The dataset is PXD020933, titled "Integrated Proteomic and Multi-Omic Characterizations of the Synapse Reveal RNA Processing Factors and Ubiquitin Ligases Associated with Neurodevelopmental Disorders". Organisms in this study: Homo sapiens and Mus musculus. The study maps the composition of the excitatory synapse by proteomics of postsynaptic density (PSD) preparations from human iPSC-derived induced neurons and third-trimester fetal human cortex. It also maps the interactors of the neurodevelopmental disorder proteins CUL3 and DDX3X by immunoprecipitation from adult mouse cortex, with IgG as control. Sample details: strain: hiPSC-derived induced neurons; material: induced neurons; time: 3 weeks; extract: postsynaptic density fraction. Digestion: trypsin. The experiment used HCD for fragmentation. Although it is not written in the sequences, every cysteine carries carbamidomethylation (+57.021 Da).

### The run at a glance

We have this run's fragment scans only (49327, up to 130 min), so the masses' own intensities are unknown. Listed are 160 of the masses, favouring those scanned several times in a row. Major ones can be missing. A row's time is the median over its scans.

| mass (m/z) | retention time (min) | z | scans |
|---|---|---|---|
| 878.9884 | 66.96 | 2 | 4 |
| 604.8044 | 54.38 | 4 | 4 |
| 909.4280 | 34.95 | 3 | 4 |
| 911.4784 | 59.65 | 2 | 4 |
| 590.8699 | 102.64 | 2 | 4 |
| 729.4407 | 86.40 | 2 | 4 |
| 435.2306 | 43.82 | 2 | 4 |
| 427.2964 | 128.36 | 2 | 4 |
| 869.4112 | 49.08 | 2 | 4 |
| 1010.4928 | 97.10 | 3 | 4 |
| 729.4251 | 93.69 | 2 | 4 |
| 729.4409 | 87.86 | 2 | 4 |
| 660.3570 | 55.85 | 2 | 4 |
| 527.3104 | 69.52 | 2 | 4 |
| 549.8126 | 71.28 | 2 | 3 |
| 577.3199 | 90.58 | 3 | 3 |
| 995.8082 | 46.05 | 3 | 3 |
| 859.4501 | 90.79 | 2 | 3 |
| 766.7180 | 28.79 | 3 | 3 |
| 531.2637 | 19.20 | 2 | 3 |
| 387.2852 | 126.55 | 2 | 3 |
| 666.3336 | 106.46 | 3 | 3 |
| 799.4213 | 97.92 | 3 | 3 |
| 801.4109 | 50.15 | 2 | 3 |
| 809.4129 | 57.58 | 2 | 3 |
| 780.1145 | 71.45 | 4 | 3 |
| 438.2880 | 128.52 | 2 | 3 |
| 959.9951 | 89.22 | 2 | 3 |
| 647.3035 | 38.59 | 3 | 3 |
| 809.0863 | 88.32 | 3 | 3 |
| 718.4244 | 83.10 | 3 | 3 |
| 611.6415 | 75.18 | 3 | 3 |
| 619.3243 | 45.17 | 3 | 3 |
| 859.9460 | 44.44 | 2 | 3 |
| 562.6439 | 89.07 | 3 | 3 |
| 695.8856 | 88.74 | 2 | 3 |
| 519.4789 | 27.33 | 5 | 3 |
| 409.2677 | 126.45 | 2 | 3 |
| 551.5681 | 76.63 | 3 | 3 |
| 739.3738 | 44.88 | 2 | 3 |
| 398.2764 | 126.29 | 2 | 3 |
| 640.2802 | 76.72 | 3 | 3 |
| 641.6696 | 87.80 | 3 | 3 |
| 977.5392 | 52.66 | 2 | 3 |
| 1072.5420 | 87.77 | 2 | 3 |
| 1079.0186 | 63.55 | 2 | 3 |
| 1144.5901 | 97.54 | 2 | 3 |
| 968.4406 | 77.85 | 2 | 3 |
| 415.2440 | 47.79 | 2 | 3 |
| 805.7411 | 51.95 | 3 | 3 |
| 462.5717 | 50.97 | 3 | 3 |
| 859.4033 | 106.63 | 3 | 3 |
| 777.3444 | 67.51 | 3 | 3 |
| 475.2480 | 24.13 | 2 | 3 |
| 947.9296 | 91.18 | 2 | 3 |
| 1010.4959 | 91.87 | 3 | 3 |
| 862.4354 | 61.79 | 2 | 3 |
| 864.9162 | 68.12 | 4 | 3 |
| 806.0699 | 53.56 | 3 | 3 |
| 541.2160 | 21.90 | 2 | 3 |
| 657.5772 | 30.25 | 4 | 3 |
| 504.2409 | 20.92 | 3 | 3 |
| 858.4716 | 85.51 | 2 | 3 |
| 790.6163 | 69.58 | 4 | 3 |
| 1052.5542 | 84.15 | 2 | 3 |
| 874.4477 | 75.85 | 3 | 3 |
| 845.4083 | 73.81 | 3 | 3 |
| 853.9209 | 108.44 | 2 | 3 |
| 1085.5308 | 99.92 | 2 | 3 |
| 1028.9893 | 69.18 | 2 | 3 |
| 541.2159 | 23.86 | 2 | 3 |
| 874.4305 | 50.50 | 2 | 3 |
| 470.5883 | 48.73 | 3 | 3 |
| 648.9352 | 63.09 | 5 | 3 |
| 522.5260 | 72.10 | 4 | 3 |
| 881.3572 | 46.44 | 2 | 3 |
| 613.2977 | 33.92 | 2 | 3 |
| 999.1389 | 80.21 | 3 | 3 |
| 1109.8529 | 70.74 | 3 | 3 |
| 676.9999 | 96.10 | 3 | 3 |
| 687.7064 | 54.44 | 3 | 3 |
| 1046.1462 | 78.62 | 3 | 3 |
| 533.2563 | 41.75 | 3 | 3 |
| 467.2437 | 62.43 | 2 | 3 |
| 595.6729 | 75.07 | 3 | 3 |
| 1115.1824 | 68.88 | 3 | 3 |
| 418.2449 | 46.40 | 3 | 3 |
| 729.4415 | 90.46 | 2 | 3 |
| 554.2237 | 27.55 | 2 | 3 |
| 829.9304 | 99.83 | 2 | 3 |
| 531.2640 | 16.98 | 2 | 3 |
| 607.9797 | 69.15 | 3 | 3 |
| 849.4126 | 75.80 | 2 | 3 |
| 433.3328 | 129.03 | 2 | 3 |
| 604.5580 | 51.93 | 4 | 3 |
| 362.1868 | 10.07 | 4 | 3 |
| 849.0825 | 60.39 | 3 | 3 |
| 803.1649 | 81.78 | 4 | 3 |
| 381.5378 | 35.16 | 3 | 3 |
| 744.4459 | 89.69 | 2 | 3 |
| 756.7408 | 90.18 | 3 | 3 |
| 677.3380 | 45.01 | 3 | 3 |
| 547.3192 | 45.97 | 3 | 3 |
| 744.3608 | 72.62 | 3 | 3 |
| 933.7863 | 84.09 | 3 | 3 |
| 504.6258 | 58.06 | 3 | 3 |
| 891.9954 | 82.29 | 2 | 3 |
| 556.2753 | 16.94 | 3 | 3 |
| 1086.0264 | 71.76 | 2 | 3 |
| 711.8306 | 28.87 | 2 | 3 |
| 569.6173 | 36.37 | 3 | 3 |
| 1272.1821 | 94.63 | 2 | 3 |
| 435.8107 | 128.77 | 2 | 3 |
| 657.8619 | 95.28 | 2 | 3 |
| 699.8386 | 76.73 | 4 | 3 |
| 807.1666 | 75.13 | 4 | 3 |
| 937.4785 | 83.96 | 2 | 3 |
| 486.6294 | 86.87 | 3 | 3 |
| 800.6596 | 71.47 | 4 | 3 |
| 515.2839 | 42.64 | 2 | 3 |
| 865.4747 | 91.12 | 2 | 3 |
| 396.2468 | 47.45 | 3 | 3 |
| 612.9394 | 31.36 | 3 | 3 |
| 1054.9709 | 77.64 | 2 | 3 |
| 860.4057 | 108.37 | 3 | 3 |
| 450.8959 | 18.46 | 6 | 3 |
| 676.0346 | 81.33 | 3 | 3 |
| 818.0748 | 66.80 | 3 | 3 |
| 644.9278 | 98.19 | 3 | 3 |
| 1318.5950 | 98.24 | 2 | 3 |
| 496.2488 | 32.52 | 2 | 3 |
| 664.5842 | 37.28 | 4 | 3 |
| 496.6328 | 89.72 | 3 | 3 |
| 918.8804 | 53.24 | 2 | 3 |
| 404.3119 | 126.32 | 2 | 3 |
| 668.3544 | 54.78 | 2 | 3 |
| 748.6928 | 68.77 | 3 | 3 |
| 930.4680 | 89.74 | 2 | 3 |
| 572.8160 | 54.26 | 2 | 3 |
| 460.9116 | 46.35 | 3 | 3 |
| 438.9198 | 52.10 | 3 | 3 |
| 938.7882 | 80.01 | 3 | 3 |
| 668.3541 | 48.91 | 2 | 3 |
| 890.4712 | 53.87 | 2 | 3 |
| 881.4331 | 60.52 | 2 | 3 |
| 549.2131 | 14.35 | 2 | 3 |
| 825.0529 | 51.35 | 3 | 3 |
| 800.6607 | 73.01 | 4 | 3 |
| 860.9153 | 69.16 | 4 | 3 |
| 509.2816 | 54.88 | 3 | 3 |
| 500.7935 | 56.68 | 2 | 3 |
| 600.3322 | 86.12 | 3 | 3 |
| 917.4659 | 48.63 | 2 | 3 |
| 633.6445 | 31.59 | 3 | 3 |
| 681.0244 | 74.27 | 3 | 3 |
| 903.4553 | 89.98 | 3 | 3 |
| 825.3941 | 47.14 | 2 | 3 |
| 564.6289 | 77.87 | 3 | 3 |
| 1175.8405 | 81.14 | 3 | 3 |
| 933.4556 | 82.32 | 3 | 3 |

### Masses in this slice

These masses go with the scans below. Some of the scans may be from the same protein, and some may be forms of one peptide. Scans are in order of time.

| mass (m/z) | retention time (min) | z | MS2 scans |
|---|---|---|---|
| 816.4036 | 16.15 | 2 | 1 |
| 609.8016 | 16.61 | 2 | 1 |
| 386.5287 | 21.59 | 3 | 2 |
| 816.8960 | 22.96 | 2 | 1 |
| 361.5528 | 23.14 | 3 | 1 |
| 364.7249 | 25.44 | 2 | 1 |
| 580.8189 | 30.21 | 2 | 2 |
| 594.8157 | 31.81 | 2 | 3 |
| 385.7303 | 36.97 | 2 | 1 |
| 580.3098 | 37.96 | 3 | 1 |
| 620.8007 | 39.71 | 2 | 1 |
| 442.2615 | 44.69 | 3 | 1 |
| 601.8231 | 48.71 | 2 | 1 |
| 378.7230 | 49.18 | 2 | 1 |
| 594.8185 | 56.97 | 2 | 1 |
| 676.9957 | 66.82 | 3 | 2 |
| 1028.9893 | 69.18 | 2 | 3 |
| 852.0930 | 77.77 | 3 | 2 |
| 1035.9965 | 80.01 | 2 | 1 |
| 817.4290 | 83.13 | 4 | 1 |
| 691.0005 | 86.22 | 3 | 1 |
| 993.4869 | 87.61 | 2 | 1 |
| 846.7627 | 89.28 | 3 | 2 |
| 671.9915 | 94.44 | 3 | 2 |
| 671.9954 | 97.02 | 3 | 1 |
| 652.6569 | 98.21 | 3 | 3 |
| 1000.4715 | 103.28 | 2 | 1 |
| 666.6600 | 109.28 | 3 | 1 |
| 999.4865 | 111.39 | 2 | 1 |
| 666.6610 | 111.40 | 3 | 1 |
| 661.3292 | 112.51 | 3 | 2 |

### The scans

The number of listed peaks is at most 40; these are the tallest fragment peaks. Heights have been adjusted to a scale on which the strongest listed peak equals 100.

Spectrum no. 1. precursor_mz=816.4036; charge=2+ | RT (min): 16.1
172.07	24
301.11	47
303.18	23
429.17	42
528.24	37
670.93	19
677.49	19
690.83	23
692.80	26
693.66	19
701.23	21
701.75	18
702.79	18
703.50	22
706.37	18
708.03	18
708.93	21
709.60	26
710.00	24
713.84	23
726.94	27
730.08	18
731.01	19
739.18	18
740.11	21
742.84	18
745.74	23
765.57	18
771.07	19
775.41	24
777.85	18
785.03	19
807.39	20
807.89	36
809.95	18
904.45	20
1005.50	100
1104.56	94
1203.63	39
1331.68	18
Best candidate: NGEQVVTESQKEQR
Confidence in the match: 0.99
Ion assignments:
303.18  y2 +QR
775.41  y6
904.45  y7 +E
1005.50  y8 +T
1104.56  y9 +V
1203.63  y10 +V
1331.68  y11 +Q
172.07  b2 +NG
301.11  b3 +E
429.17  b4 +Q
528.24  b5 +V
807.39  prec-H2O++
807.89  prec-NH3++

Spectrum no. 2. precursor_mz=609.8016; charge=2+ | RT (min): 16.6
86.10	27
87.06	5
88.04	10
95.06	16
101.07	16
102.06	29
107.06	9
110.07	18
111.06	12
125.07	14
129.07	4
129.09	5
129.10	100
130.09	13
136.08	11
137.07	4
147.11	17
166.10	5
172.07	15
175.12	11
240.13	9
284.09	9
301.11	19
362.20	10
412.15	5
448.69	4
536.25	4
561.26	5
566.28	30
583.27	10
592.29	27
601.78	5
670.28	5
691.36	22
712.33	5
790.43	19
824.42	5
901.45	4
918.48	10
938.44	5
Against scan 1, the neutral mass is about 413.20 Da lighter. Shared peaks include that scan's b2 and b3. Shifted by that mass: scan 1's y6 to 362.20 (y3 here), y8 to 592.29 (y5 here), y9 to 691.36 (y6 here), y10 to 790.43 (y7 here), y11 to 918.48 (y8 here).
Best candidate: NGEQVVTESQK
Confidence in the match: 0.99
Ion assignments:
147.11  y1 +K
362.20  y3 +SQ
592.29  y5 +TE
691.36  y6 +V
790.43  y7 +V
918.48  y8 +Q
172.07  b2 +NG
301.11  b3 +E
129.10  y1-H2O
130.09  y1-NH3
901.45  y8-NH3
284.09  b3-NH3
412.15  b4-NH3
87.06  a1
101.07  imm(Q)
102.06  imm(E)

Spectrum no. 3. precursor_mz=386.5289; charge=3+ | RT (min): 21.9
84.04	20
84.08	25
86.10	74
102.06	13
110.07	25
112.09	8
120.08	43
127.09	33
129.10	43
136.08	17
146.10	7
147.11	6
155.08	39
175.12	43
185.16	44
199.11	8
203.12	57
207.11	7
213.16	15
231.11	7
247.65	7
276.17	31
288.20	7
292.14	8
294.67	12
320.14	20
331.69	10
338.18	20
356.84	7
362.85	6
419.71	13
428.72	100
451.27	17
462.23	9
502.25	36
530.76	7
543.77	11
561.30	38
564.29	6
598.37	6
Best candidate: [Delta:H(2)C(2)]-AGFSSTSYRR
Confidence in the match: 0.75
Ion assignments:
175.12  y1 +R
247.65  y3++ +YR
428.72  y7++
502.25  y8++ +F
530.76  y9++ +G
155.08  b2 +[Delta:H(2)C(2)]-AG
564.29  y4-NH3
419.71  y7-H2O++
127.09  a2
112.09  imm(R-NH3)
120.08  imm(F)
136.08  imm(Y)

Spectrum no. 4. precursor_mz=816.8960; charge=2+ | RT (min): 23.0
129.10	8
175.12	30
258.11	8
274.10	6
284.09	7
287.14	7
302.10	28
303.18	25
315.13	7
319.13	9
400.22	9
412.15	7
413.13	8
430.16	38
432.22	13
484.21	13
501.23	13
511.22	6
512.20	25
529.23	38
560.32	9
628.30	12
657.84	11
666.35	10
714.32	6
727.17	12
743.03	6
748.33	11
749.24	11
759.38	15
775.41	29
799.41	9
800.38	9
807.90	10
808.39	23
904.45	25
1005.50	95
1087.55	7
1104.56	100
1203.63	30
Relative to scan 1, this peptide measures about 0.98 Da heavier. Recurring here: that scan's y2, y6, y7, y8, y9 and y10. Moved by the same mass: that scan's b3 to 302.10, b4 to 430.16, b5 to 529.23.
Best candidate: N[Deamidated]GEQVVTESQKEQR
Confidence in the match: 0.99
Ion assignments:
175.12  y1 +R
303.18  y2 +Q
432.22  y3 +E
560.32  y4 +K
775.41  y6 +SQ
904.45  y7 +E
1005.50  y8 +T
1104.56  y9 +V
1203.63  y10 +V
666.35  y11++ +Q
759.38  y13++ +GE
302.10  b3 +N[Deamidated]GE
430.16  b4 +Q
529.23  b5 +V
628.30  b6 +V
1087.55  y9-NH3
657.84  y11-NH3++
284.09  b3-H2O
412.15  b4-H2O
413.13  b4-NH3
511.22  b5-H2O
512.20  b5-NH3
274.10  a3
501.23  a5
807.90  prec-H2O++
808.39  prec-NH3++
258.11  internal EQ
315.13  internal GEQ

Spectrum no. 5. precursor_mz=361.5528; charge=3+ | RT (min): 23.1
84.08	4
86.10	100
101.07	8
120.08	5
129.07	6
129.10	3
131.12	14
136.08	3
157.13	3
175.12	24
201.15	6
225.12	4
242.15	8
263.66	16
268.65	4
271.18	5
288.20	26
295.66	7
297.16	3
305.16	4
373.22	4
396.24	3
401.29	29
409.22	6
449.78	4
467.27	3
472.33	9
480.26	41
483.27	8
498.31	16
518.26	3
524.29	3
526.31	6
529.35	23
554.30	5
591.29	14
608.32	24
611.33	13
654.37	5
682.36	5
Best candidate: SPR[Methyl]AGAGALLR
Confidence in the match: 0.85
Ion assignments:
175.12  y1 +R
288.20  y2 +L
401.29  y3 +L
201.15  y3++
472.33  y4 +A
529.35  y5 +G
449.78  y9++
498.31  y10++ +P
483.27  b5
554.30  b6 +A
611.33  b7 +G
682.36  b8 +A
271.18  y2-NH3
409.22  b4-NH3
268.65  b6-H2O++
297.16  b7-H2O++
526.31  a6
654.37  a8
101.07  internal AG-CO
129.07  internal AG
242.15  internal GAL
396.24  internal PR[Methyl]AG
467.27  internal PR[Methyl]AGA
524.29  internal PR[Methyl]AGAG
86.10  imm(L/I)

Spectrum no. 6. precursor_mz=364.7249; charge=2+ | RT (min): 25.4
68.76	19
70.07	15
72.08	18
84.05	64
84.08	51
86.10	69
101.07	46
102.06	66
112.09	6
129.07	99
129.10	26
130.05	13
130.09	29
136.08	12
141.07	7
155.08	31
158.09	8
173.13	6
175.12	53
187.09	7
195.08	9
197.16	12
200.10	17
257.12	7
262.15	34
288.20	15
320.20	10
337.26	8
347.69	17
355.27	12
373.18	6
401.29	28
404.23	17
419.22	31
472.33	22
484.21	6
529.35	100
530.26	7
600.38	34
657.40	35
Compared with scan 5, the neutral mass is about 354.20 Da lighter. Shared peaks include that scan's y1, y2, y3, y4 and y5. Moved by the same mass: that scan's b5 to 129.07 (b2 here), b6 to 200.10 (b3 here), b7 to 257.12 (b4 here).
Best candidate: AGAGALLR
Confidence in the match: 0.99
Ion assignments:
175.12  y1 +R
288.20  y2 +L
401.29  y3 +L
472.33  y4 +A
529.35  y5 +G
600.38  y6 +A
657.40  y7 +G
129.07  b2 +AG
200.10  b3 +A
257.12  b4 +G
158.09  y1-NH3
101.07  a2
86.10  imm(L/I)
112.09  imm(R-NH3)

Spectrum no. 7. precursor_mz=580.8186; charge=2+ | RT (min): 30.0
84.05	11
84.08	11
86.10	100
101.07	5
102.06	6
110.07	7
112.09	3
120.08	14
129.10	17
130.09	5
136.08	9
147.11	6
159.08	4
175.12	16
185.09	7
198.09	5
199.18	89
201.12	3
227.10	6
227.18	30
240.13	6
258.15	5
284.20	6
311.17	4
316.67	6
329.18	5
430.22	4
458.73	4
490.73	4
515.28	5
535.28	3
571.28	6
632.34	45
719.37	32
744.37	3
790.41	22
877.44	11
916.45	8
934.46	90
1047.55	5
Best candidate: LLGSASPSSSVR
Confidence in the match: 0.99
Ion assignments:
175.12  y1 +R
535.28  y5
632.34  y6 +P
316.67  y6++
719.37  y7 +S
790.41  y8 +A
877.44  y9 +S
934.46  y10 +G
1047.55  y11 +L
227.18  b2 +LL
284.20  b3 +G
430.22  y9-H2O++
916.45  y10-H2O
458.73  y10-H2O++
199.18  a2
159.08  internal SA
185.09  internal SP
240.13  internal LGS-H2O
258.15  internal LGS
329.18  internal LGSA
86.10  imm(L/I)
112.09  imm(R-NH3)

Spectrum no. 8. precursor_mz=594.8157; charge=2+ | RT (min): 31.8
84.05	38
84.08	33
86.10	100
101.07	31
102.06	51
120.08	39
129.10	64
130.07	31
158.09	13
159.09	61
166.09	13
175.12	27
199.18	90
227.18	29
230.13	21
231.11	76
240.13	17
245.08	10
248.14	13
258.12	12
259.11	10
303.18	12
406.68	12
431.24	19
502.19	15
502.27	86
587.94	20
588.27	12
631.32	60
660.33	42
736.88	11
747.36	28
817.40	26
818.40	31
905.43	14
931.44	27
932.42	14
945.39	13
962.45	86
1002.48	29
Best candidate: LLGSASPS[Formyl]SSVR
Confidence in the match: 0.30
Other possibilities: LLGSASPSS[Formyl]SVR (prob. 0.30); LLGSASPSSS[Formyl]VR (prob. 0.30)
Too few site-determining ions to place the modification firmly.
Ion assignments (best match):
175.12  y1 +R
660.33  y6
747.36  y7 +S
818.40  y8 +A
905.43  y9 +S
962.45  y10 +G
227.18  b2 +LL
158.09  y1-NH3
199.18  a2
86.10  imm(L/I)

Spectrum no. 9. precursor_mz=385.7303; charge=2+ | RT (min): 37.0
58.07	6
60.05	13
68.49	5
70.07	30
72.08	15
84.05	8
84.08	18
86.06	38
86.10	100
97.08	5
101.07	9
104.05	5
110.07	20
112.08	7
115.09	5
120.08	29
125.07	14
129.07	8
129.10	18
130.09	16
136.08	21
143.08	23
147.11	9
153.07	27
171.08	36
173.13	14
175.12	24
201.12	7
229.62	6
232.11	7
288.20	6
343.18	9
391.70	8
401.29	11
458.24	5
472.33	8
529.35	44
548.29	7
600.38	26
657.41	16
Against scan 6, the neutral mass is about 42.01 Da heavier. The peaks in common include scan 6's y1, y2, y3, y4, y5, y6 and y7. Shifted by that mass: that scan's b2 to 171.08.
Best candidate: [Acetyl]-AGAGALLR
Confidence in the match: 0.85
Ion assignments:
175.12  y1 +R
288.20  y2 +L
401.29  y3 +L
472.33  y4 +A
529.35  y5 +G
600.38  y6 +A
657.41  y7 +G
171.08  b2 +[Acetyl]-AG
153.07  b2-H2O
86.06  a1
143.08  a2
101.07  internal GA-CO
129.07  internal GA
86.10  imm(L/I)

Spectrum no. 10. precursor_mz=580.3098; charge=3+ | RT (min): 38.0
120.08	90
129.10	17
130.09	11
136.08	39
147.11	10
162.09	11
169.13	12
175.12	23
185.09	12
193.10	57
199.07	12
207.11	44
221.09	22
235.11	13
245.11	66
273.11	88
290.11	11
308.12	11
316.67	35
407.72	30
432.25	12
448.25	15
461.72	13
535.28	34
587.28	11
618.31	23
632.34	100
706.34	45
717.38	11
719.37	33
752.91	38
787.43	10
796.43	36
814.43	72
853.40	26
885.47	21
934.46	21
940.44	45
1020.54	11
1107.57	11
Against scan 7, the neutral mass is about 578.28 Da heavier. Recurring here: that scan's y1, y5, y6, y6++, y7 and y10.
Best candidate: FSSSR[Methyl]LLGSASPSSSVR
Confidence in the match: 0.85
Ion assignments:
175.12  y1 +R
448.25  y4 +SSV
535.28  y5 +S
632.34  y6 +P
316.67  y6++
719.37  y7 +S
934.46  y10 +GSA
752.91  y15++
796.43  y16++ +S
235.11  b2 +FS
1020.54  b10
1107.57  b11 +S
207.11  a2
185.09  internal SP
120.08  imm(F)

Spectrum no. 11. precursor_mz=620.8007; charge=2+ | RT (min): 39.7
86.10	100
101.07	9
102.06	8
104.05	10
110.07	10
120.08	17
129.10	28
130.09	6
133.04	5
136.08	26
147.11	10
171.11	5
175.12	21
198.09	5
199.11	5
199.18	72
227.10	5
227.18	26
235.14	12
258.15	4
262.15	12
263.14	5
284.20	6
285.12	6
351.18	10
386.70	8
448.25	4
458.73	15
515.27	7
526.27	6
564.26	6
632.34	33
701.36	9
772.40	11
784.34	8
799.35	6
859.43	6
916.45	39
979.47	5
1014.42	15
Relative to scan 7, the neutral mass is about 79.96 Da heavier. Shared peaks include that scan's b2, b3, y1 and y6. Moved by the same mass: that scan's y10 to 1014.42.
Best candidate: LLGSAS[Phospho]PSSSVR
Confidence in the match: 0.99
Ion assignments:
175.12  y1 +R
448.25  y4 +SSV
632.34  y6 +PS
1014.42  y10
564.26  y11++ +L
227.18  b2 +LL
284.20  b3 +G
701.36  y7-H3PO4
351.18  y7-H3PO4++
772.40  y8-H3PO4
386.70  y8-H3PO4++
859.43  y9-H3PO4
916.45  y10-H3PO4
458.73  y10-H3PO4++
515.27  y11-H3PO4++
199.18  a2
171.11  internal LG
258.15  internal LGS
86.10  imm(L/I)

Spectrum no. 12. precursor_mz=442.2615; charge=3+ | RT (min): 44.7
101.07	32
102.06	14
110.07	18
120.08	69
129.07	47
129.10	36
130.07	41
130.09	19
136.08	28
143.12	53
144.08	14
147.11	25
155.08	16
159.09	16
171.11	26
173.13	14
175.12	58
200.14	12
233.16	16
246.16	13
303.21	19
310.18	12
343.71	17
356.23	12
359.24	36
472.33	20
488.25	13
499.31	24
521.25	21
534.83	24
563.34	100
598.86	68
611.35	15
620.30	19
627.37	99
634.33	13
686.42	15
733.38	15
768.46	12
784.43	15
Best candidate: AGAGALLR[Methyl]LPSER
Confidence in the match: 0.80
Ion assignments:
175.12  y1 +R
488.25  y4 +PSE
499.31  y8++
534.83  y9++ +A
563.34  y10++ +G
598.86  y11++ +A
627.37  y12++ +G
129.07  b2 +AG
101.07  a2
102.06  imm(E)

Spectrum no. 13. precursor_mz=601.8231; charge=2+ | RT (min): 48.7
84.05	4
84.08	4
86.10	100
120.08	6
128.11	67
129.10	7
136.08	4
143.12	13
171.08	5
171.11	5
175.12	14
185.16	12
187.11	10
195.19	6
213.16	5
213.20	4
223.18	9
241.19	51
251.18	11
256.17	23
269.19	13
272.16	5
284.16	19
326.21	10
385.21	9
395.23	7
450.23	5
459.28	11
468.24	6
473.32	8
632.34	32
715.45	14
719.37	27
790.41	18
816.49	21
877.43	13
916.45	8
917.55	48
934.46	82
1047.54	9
Relative to scan 7, the neutral mass is about 42.01 Da heavier. Recurring here: scan 7's y1, y6, y7, y8, y9, y10 and y11. Shifted by that mass: scan 7's b2 to 269.19, b3 to 326.21.
Best candidate: [Acetyl]-LLGSASPSSSVR
Confidence in the match: 0.70
Ion assignments:
175.12  y1 +R
632.34  y6
719.37  y7 +S
790.41  y8 +A
877.43  y9 +S
934.46  y10 +G
1047.54  y11 +L
269.19  b2 +[Acetyl]-LL
326.21  b3 +G
916.45  y10-H2O
251.18  b2-H2O
395.23  b4-H2O
128.11  a1
241.19  a2
143.12  internal LG-CO
171.11  internal LG
187.11  internal SV
86.10  imm(L/I)

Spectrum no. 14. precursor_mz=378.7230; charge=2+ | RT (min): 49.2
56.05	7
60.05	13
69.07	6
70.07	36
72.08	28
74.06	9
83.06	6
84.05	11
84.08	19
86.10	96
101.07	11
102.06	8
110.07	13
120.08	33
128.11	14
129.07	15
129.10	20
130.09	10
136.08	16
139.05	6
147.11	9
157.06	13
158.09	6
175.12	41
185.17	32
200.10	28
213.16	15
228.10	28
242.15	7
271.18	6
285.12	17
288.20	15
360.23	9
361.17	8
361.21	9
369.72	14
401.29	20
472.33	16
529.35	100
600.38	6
Compared with scan 6, the neutral mass is about 28.00 Da heavier. The peaks in common include scan 6's y1, y2, y3, y4, y5 and y6. Moved by the same mass: that scan's b2 to 157.06, b3 to 228.10, b4 to 285.12.
Best candidate: [Formyl]-AGAGALLR
Confidence in the match: 0.90
Ion assignments:
175.12  y1 +R
288.20  y2 +L
401.29  y3 +L
472.33  y4 +A
529.35  y5 +G
600.38  y6 +A
157.06  b2 +[Formyl]-AG
228.10  b3 +A
285.12  b4 +G
158.09  y1-NH3
271.18  y2-NH3
139.05  b2-H2O
129.07  a2
200.10  a3
369.72  prec-H2O++
242.15  internal GAL
86.10  imm(L/I)

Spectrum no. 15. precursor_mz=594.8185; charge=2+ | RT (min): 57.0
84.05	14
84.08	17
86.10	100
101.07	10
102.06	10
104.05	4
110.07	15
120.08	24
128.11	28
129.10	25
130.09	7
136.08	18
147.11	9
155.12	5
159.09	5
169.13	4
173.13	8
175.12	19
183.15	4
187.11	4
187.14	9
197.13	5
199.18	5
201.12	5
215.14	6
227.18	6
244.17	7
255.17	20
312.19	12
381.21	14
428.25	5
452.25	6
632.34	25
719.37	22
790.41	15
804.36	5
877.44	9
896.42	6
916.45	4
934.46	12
Against scan 7, the neutral mass is about 28.00 Da heavier. Shared peaks include that scan's y1, y6, y7, y8, y9 and y10. Shifted by that mass: scan 7's b2 to 255.17, b3 to 312.19.
Best candidate: [Formyl]-LLGSASPSSSVR
Confidence in the match: 0.85
Ion assignments:
175.12  y1 +R
632.34  y6
719.37  y7 +S
790.41  y8 +A
877.44  y9 +S
934.46  y10 +G
255.17  b2 +[Formyl]-LL
312.19  b3 +G
916.45  y10-H2O
381.21  b4-H2O
452.25  b5-H2O
227.18  a2
187.11  internal SV
86.10  imm(L/I)

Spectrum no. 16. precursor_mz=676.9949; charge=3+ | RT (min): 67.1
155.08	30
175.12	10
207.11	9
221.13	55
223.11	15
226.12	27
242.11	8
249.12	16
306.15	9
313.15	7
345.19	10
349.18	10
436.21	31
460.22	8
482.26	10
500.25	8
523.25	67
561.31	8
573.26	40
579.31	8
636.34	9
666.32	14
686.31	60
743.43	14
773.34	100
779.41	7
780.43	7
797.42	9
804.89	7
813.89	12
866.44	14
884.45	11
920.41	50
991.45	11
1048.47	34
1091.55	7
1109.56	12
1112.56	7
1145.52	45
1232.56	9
Best candidate: TFGPPPSLSPGAFSYSSSSR
Confidence in the match: 0.99
Ion assignments:
175.12  y1 +R
349.18  y3 +SS
436.21  y4 +S
523.25  y5 +S
686.31  y6 +Y
773.34  y7 +S
920.41  y8 +F
991.45  y9 +A
1048.47  y10 +G
1145.52  y11 +P
573.26  y11++
1232.56  y12 +S
813.89  y16++
249.12  b2 +TF
306.15  b3 +G
500.25  b5 +PP
797.42  b8 +PSL
884.45  b9 +S
1109.56  b12 +PGA
804.89  y16-H2O++
666.32  b7-H2O
779.41  b8-H2O
866.44  b9-H2O
1091.55  b12-H2O
221.13  a2
155.08  internal GP
226.12  internal PGA
242.11  internal SPG
313.15  internal SPGA
460.22  internal PGAFS
482.26  internal PPSLS

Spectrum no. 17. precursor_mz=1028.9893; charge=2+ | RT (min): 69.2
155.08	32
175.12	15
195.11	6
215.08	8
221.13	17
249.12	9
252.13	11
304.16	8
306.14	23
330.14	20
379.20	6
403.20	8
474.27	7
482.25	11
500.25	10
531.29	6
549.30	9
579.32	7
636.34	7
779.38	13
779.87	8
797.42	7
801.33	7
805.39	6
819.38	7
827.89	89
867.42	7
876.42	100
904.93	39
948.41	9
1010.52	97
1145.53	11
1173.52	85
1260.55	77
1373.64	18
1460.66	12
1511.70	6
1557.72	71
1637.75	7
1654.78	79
Best candidate: TFGPPPSLSPGAFSYS[Formyl]SSSR
Confidence in the match: 0.20
Other possibilities: TFGPPPSLSPGAFSYSS[Formyl]SSR (prob. 0.20); TFGPPPSLSPGAFSYSSS[Formyl]SR (prob. 0.20); TFGPPPSLSPGAFSYSSSS[Formyl]R (prob. 0.20)
Too few site-determining ions to place the modification firmly.
Ion assignments (best match):
175.12  y1 +R
801.33  y7
948.41  y8 +F
1173.52  y11 +PGA
1260.55  y12 +S
1373.64  y13 +L
1460.66  y14 +S
1557.72  y15 +P
1654.78  y16 +P
827.89  y16++
876.42  y17++ +P
904.93  y18++ +G
249.12  b2 +TF
306.14  b3 +G
403.20  b4 +P
500.25  b5 +P
797.42  b8 +PSL
1637.75  y16-NH3
819.38  y16-NH3++
867.42  y17-H2O++
221.13  a2
155.08  internal GP
195.11  internal PP
252.13  internal GPP
379.20  internal PPPS
579.32  internal PPPSLS

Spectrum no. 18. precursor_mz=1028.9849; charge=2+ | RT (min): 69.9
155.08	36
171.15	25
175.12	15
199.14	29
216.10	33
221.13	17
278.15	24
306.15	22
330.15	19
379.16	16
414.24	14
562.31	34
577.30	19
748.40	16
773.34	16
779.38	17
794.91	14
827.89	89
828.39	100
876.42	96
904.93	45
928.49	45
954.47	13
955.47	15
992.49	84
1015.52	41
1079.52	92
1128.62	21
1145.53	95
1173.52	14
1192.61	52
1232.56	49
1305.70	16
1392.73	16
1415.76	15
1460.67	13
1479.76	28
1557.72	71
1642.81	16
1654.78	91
Best candidate: TFGPPPS[Formyl]LSPGAFSYSSSSR
Confidence in the match: 0.40
Ion assignments:
175.12  y1 +R
773.34  y7
1145.53  y11
1232.56  y12 +S
1460.67  y14 +S[Formyl]L
1557.72  y15 +P
1654.78  y16 +P
827.89  y16++
876.42  y17++ +P
904.93  y18++ +G
306.15  b3 +TFG
221.13  a2
278.15  a3
155.08  internal GP
828.39  y16++ 13C

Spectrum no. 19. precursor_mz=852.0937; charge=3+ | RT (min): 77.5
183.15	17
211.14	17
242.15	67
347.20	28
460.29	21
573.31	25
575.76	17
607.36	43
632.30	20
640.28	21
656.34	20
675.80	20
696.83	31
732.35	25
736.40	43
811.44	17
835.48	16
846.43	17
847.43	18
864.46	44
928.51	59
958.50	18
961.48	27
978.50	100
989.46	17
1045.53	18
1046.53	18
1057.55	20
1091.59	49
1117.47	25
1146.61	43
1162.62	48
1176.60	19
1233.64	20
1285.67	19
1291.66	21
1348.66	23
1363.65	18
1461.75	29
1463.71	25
Best candidate: LPSERLDFSM[Oxidation]AEALNQEFLATR
Confidence in the match: 0.99
Ion assignments:
347.20  y3 +ATR
460.29  y4 +L
607.36  y5 +F
736.40  y6 +E
864.46  y7 +Q
978.50  y8 +N
1091.59  y9 +L
1162.62  y10 +A
1291.66  y11 +E
211.14  b2 +LP
811.44  b7
958.50  b8 +F
1045.53  b9 +S
632.30  b11++ +M[Oxidation]A
696.83  b12++ +E
732.35  b13++ +A
847.43  y7-NH3
961.48  y8-NH3
573.31  y10-NH3++
183.15  a2
1046.53  b9 13C

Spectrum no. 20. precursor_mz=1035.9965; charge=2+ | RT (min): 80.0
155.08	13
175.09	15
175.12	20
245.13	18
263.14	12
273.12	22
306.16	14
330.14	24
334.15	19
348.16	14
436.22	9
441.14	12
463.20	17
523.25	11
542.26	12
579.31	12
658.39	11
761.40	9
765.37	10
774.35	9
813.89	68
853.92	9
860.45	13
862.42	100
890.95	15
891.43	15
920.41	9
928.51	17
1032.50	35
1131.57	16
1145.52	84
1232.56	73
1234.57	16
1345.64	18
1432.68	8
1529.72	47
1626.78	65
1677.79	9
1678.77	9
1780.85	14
Relative to scan 16, the neutral mass is about 42.02 Da heavier. Recurring here: that scan's y1, y4, y5, y8, y11, y12 and y16++. Shifted by that mass: scan 16's b3 to 348.16, b5 to 542.26.
Best candidate: [Acetyl]-TFGPPPSLSPGAFSYSSSSR
Confidence in the match: 0.75
Ion assignments:
175.12  y1 +R
436.22  y4 +SSS
523.25  y5 +S
920.41  y8 +FSY
1145.52  y11 +PGA
1232.56  y12 +S
1345.64  y13 +L
1432.68  y14 +S
1529.72  y15 +P
765.37  y15++
1626.78  y16 +P
813.89  y16++
862.42  y17++ +P
1780.85  y18 +G
348.16  b3 +[Acetyl]-TFG
542.26  b5 +PP
245.13  y2-NH3
273.12  b2-H2O
330.14  b3-H2O
263.14  a2
155.08  internal GP
579.31  internal PPPSLS

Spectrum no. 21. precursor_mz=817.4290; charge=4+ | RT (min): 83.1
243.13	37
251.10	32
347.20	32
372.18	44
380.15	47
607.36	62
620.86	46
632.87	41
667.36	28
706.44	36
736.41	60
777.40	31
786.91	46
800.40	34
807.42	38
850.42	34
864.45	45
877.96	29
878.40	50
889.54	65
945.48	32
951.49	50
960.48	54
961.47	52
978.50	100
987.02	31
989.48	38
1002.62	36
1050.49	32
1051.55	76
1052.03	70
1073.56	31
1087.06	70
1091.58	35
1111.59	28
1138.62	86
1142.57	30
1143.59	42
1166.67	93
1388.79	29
Best candidate: AGAGALLRLPSERLDFSM[Oxidation]AEALNQEFLATR selected as M+3
Confidence in the match: 0.90
Ion assignments:
347.20  y3 +ATR
607.36  y5 +FL
736.41  y6 +E
864.45  y7 +Q
978.50  y8 +N
1091.58  y9 +L
877.96  b17++
951.49  b18++ +M[Oxidation]
987.02  b19++ +A
1051.55  b20++ +E
1087.06  b21++ +A
1143.59  b22++ +L
960.48  y8-H2O
961.47  y8-NH3
1073.56  y9-H2O
1388.79  b14-NH3

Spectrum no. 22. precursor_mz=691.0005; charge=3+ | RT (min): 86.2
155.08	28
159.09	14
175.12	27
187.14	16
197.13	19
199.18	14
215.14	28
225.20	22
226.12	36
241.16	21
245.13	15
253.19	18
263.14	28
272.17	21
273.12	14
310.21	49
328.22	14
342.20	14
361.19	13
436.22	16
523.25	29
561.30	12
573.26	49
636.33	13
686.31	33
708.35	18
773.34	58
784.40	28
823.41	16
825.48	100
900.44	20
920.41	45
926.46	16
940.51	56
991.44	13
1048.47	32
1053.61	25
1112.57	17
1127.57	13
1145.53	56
Best candidate: [Acetyl]-TFGPPPSLSPGAFSYSSSSR
Confidence in the match: 0.35
Ion assignments:
175.12  y1 +R
436.22  y4 +SSS
523.25  y5 +S
686.31  y6 +Y
773.34  y7 +S
920.41  y8 +F
991.44  y9 +A
1048.47  y10 +G
1145.53  y11 +P
573.26  y11++
926.46  b9
245.13  y2-NH3
273.12  b2-H2O
708.35  b7-H2O
263.14  a2
155.08  internal GP
226.12  internal PGA

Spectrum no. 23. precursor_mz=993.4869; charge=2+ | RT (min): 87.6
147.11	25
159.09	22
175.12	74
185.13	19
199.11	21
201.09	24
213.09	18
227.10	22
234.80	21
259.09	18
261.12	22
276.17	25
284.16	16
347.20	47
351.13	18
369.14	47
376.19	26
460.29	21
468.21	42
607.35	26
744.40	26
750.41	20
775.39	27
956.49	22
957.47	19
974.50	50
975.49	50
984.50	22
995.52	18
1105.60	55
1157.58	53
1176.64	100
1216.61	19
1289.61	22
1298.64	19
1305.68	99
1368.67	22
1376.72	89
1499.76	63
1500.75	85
Against scan 19, the neutral mass is about 568.30 Da lighter. Recurring here: scan 19's y3, y4 and y5.
Best candidate: LDFSM[Oxidation]AEALNQE[Methyl]FLATR
Confidence in the match: 0.90
Ion assignments:
175.12  y1 +R
276.17  y2 +T
347.20  y3 +A
460.29  y4 +L
607.35  y5 +F
750.41  y6 +E[Methyl]
1105.60  y9 +LNQ
1176.64  y10 +A
1305.68  y11 +E
1376.72  y12 +A
376.19  b3 +LDF
974.50  y8-H2O
975.49  y8-NH3
185.13  internal AL
201.09  internal AE

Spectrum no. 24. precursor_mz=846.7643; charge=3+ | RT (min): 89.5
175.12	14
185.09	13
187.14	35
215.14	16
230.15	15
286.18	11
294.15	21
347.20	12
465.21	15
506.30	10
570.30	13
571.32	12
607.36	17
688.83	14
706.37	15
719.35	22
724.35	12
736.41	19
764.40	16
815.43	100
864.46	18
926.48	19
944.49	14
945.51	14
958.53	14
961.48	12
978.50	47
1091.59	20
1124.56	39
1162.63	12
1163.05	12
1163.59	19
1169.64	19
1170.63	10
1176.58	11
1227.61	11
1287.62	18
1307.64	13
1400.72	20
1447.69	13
Against scan 19, the neutral mass is about 15.99 Da lighter. Shared peaks include scan 19's y3, y5, y6, y7, y8, y9 and y10. Shifted by that mass, divided by the ion's charge: that scan's b12++ to 688.83, b13++ to 724.35.
Best candidate: LPSERLDFSMAEALNQEFLATR
Confidence in the match: 0.90
Ion assignments:
175.12  y1 +R
347.20  y3 +AT
607.36  y5 +FL
736.41  y6 +E
864.46  y7 +Q
978.50  y8 +N
1091.59  y9 +L
1162.63  y10 +A
1176.58  b10
688.83  b12++ +AE
1447.69  b13 +A
724.35  b13++
961.48  y8-NH3
286.18  internal LAT

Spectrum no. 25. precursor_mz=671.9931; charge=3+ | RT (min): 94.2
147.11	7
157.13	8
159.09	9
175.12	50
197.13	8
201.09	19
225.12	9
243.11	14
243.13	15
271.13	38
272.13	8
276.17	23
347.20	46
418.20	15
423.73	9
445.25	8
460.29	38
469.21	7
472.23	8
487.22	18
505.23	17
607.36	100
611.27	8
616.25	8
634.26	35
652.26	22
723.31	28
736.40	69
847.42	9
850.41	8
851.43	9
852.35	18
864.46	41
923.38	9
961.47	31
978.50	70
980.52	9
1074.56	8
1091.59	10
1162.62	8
Compared with scan 23, this peptide measures about 28.00 Da heavier. Recurring here: scan 23's y1, y2, y3, y4 and y5.
Best candidate: [Acetyl]-LDFSM[Oxidation]AEALNQEFLATR
Confidence in the match: 0.90
Ion assignments:
175.12  y1 +R
276.17  y2 +T
347.20  y3 +A
460.29  y4 +L
607.36  y5 +F
736.40  y6 +E
864.46  y7 +Q
978.50  y8 +N
1091.59  y9 +L
1162.62  y10 +A
271.13  b2 +[Acetyl]-LD
418.20  b3 +F
505.23  b4 +S
652.26  b5 +M[Oxidation]
723.31  b6 +A
852.35  b7 +E
923.38  b8 +A
423.73  y7-H2O++
961.47  y8-NH3
1074.56  y9-NH3
487.22  b4-H2O
634.26  b5-H2O
243.13  a2
201.09  internal AE
243.11  internal NQ

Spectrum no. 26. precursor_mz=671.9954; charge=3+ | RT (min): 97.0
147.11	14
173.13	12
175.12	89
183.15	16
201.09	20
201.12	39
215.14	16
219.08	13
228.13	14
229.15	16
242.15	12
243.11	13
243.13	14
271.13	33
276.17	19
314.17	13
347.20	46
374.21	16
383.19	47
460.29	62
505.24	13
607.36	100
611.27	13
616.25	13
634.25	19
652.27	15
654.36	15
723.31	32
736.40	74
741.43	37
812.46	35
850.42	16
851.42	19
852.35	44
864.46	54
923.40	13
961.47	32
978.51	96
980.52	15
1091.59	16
Same precursor as scan 25, but 3 min later. Recurring here: scan 25's y2, y3, y4, y5, y6, y7, y8 and y9.
Best candidate: [Acetyl]-LDFSM[Oxidation]AEALNQEFLATR
Confidence in the match: 0.85
Ion assignments:
175.12  y1 +R
276.17  y2 +T
347.20  y3 +A
460.29  y4 +L
607.36  y5 +F
736.40  y6 +E
864.46  y7 +Q
978.51  y8 +N
1091.59  y9 +L
271.13  b2 +[Acetyl]-LD
505.24  b4 +FS
652.27  b5 +M[Oxidation]
723.31  b6 +A
852.35  b7 +E
923.40  b8 +A
961.47  y8-NH3
634.25  b5-H2O
243.13  a2
201.09  internal AE
219.08  internal M[Oxidation]A
228.13  internal LN
243.11  internal NQ
314.17  internal EAL

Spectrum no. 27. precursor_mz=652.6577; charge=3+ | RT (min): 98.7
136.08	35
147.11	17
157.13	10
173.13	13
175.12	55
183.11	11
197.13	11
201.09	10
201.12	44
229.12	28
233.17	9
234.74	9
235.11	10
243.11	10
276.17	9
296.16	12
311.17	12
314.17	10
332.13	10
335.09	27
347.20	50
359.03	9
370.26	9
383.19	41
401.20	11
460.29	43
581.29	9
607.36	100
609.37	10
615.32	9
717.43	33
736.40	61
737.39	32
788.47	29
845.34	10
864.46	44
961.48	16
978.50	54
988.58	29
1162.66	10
Relative to scan 24, the neutral mass is about 582.32 Da lighter. Shared peaks include scan 24's y1, y3, y5, y6, y7 and y8.
Best candidate: LDFSMAEALNQEFLATR
Confidence in the match: 0.99
Ion assignments:
175.12  y1 +R
276.17  y2 +T
347.20  y3 +A
460.29  y4 +L
607.36  y5 +F
736.40  y6 +E
864.46  y7 +Q
978.50  y8 +N
229.12  b2 +LD
961.48  y8-NH3
201.12  a2
201.09  internal AE
235.11  internal FS
243.11  internal NQ
296.16  internal EAL-H2O
314.17  internal EAL
332.13  internal MAE

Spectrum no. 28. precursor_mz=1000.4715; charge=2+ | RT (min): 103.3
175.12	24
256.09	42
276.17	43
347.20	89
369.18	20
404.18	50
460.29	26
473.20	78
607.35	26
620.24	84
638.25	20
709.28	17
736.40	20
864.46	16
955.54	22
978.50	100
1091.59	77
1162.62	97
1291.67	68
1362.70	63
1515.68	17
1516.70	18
Relative to scan 23, the neutral mass is about 13.97 Da heavier. Recurring here: scan 23's y1, y2, y3, y4 and y5.
Best candidate: [Formyl]-LDFSM[Oxidation]AEALNQEFLATR
Confidence in the match: 0.90
Ion assignments:
175.12  y1 +R
276.17  y2 +T
347.20  y3 +A
460.29  y4 +L
607.35  y5 +F
736.40  y6 +E
864.46  y7 +Q
978.50  y8 +N
1091.59  y9 +L
1162.62  y10 +A
1291.67  y11 +E
1362.70  y12 +A
404.18  b3 +[Formyl]-LDF
638.25  b5 +SM[Oxidation]
709.28  b6 +A
473.20  b4-H2O
620.24  b5-H2O

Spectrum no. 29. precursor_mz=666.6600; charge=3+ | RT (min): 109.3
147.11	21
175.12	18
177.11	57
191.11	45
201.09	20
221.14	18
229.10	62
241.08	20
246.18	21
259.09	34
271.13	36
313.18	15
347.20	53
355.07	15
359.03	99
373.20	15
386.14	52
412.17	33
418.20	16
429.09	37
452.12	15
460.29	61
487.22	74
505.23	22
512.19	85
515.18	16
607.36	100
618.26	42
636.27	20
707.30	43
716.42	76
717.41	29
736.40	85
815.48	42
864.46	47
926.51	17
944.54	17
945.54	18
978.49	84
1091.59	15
Against scan 25, the neutral mass is about 16.00 Da lighter. Recurring here: scan 25's y1, y3, y4, y5, y6, y7, y8 and y9. Moved by the same mass: that scan's b5 to 636.27, b6 to 707.30.
Best candidate: [Acetyl]-LDFSMAEALNQEFLATR
Confidence in the match: 0.90
Ion assignments:
175.12  y1 +R
347.20  y3 +AT
460.29  y4 +L
607.36  y5 +F
736.40  y6 +E
864.46  y7 +Q
978.49  y8 +N
1091.59  y9 +L
271.13  b2 +[Acetyl]-LD
418.20  b3 +F
505.23  b4 +S
636.27  b5 +M
707.30  b6 +A
487.22  b4-H2O
618.26  b5-H2O
201.09  internal AE

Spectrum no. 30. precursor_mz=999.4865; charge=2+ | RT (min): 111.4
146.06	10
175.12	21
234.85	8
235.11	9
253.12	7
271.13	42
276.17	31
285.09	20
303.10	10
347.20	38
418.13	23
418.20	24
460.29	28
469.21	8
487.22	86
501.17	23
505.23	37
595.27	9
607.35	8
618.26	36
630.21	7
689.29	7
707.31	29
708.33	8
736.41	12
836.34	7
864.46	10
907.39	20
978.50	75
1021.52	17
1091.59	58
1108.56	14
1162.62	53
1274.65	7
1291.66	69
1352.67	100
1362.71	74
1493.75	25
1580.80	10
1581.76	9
Same neutral mass as scan 29, in a different charge state, but 2 min later. Recurring here: scan 29's y1, y3, y4, y5, y6, y7, y8 and y9.
Best candidate: [Acetyl]-LDFSMAEALNQEFLATR
Confidence in the match: 0.90
Ion assignments:
175.12  y1 +R
276.17  y2 +T
347.20  y3 +A
460.29  y4 +L
607.35  y5 +F
736.41  y6 +E
864.46  y7 +Q
978.50  y8 +N
1091.59  y9 +L
1162.62  y10 +A
1291.66  y11 +E
1362.71  y12 +A
1493.75  y13 +M
1580.80  y14 +S
271.13  b2 +[Acetyl]-LD
418.20  b3 +F
505.23  b4 +S
707.31  b6 +MA
836.34  b7 +E
907.39  b8 +A
1274.65  y11-NH3
253.12  b2-H2O
487.22  b4-H2O
618.26  b5-H2O
689.29  b6-H2O
235.11  internal FS

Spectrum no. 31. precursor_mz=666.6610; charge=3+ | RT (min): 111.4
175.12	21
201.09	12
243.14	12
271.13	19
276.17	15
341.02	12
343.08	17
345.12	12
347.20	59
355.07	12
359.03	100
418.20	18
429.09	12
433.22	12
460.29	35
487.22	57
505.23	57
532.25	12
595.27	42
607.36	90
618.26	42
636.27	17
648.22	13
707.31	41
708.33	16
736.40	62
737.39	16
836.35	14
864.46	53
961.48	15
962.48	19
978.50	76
The same neutral mass as scan 30, in a different charge state and at about the same time. Recurring here: that scan's y1, y2, y3, y4, y5, y6, y7 and y8.
Best candidate: [Acetyl]-LDFSMAEALNQEFLATR
Confidence in the match: 0.90
Ion assignments:
175.12  y1 +R
276.17  y2 +T
347.20  y3 +A
460.29  y4 +L
607.36  y5 +F
736.40  y6 +E
864.46  y7 +Q
978.50  y8 +N
271.13  b2 +[Acetyl]-LD
418.20  b3 +F
505.23  b4 +S
636.27  b5 +M
707.31  b6 +A
836.35  b7 +E
961.48  y8-NH3
487.22  b4-H2O
618.26  b5-H2O
243.14  a2
201.09  internal AE
962.48  y8-NH3 13C

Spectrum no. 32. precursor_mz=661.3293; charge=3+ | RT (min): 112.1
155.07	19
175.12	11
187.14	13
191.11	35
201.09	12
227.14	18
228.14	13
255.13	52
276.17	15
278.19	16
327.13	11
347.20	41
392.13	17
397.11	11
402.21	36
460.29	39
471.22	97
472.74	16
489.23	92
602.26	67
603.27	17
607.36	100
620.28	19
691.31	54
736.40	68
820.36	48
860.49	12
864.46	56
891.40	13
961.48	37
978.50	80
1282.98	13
Against scan 27, this peptide measures about 26.01 Da heavier. Shared peaks include scan 27's y1, y2, y3, y4, y5, y6, y7 and y8. Moved by the same mass: scan 27's b2 to 255.13.
Best candidate: [Delta:H(2)C(2)]-LDFSMAEALNQEFLATR
Confidence in the match: 0.90
Ion assignments:
175.12  y1 +R
276.17  y2 +T
347.20  y3 +A
460.29  y4 +L
607.36  y5 +F
736.40  y6 +E
864.46  y7 +Q
978.50  y8 +N
255.13  b2 +[Delta:H(2)C(2)]-LD
402.21  b3 +F
489.23  b4 +S
620.28  b5 +M
691.31  b6 +A
820.36  b7 +E
891.40  b8 +A
961.48  y8-NH3
471.22  b4-H2O
602.26  b5-H2O
227.14  a2
201.09  internal AE
228.14  internal LN

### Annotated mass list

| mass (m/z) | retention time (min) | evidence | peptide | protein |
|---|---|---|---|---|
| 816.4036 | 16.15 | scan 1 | NGEQVVTESQKEQR | a variant or close relative of PRPH |
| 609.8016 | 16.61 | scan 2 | NGEQVVTESQK | a variant or close relative of PRPH |
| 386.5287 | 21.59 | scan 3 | [Delta:H(2)C(2)]-AGFSSTSYRR (uncertain) | PRPH, if the peptide is right |
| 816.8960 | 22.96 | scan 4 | N[Deamidated]GEQVVTESQKEQR | a variant or close relative of PRPH |
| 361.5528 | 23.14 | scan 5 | SPR[Methyl]AGAGALLR | PRPH |
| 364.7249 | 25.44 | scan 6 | AGAGALLR | PRPH |
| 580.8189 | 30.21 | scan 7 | LLGSASPSSSVR | PRPH |
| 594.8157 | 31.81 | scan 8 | LLGSASPS[Formyl]SSVR (site uncertain) | PRPH |
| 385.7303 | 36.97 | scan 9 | [Acetyl]-AGAGALLR | PRPH |
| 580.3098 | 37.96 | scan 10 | FSSSR[Methyl]LLGSASPSSSVR | PRPH |
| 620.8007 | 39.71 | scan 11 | LLGSAS[Phospho]PSSSVR | PRPH |
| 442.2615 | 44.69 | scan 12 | AGAGALLR[Methyl]LPSER (uncertain) | PRPH, if the peptide is right |
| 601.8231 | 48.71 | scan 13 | [Acetyl]-LLGSASPSSSVR (uncertain) | PRPH, if the peptide is right |
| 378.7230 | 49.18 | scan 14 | [Formyl]-AGAGALLR | PRPH |
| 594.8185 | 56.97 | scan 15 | [Formyl]-LLGSASPSSSVR | PRPH |
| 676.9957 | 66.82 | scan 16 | TFGPPPSLSPGAFSYSSSSR | PRPH |
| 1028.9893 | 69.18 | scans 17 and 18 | TFGPPPS[Formyl]LSPGAFSYSSSSR (only a guess) | PRPH, if the peptide is right |
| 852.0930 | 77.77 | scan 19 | LPSERLDFSM[Oxidation]AEALNQEFLATR | PRPH |
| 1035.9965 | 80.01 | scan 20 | [Acetyl]-TFGPPPSLSPGAFSYSSSSR (uncertain) | PRPH, if the peptide is right |
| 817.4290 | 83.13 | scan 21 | AGAGALLRLPSERLDFSM[Oxidation]AEALNQEFLATR selected as M+3 | PRPH |
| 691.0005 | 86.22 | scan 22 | [Acetyl]-TFGPPPSLSPGAFSYSSSSR (only a guess) | PRPH, if the peptide is right |
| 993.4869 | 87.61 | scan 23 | LDFSM[Oxidation]AEALNQE[Methyl]FLATR | PRPH |
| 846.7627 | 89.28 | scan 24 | LPSERLDFSMAEALNQEFLATR | PRPH |
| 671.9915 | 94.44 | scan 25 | [Acetyl]-LDFSM[Oxidation]AEALNQEFLATR | PRPH |
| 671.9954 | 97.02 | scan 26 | [Acetyl]-LDFSM[Oxidation]AEALNQEFLATR | PRPH |
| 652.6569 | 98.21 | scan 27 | LDFSMAEALNQEFLATR | PRPH |
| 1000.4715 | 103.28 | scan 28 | [Formyl]-LDFSM[Oxidation]AEALNQEFLATR | PRPH |
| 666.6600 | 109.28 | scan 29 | [Acetyl]-LDFSMAEALNQEFLATR | PRPH |
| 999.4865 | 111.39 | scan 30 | [Acetyl]-LDFSMAEALNQEFLATR | PRPH |
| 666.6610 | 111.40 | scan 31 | [Acetyl]-LDFSMAEALNQEFLATR | PRPH |
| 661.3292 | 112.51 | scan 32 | [Delta:H(2)C(2)]-LDFSMAEALNQEFLATR | PRPH |

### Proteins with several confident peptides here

- Scans 1, 2, 4, 5, 6, 7, 8, 9, 10, 11, 14, 15, 16, 19, 21, 23, 24, 25, 26, 27, 28, 29, 30, 31 and 32: 10 peptides of Peripherin (PRPH, P41219) or of its close relatives. Scans 3, 12, 13, 17, 18, 20 and 22 may belong here too.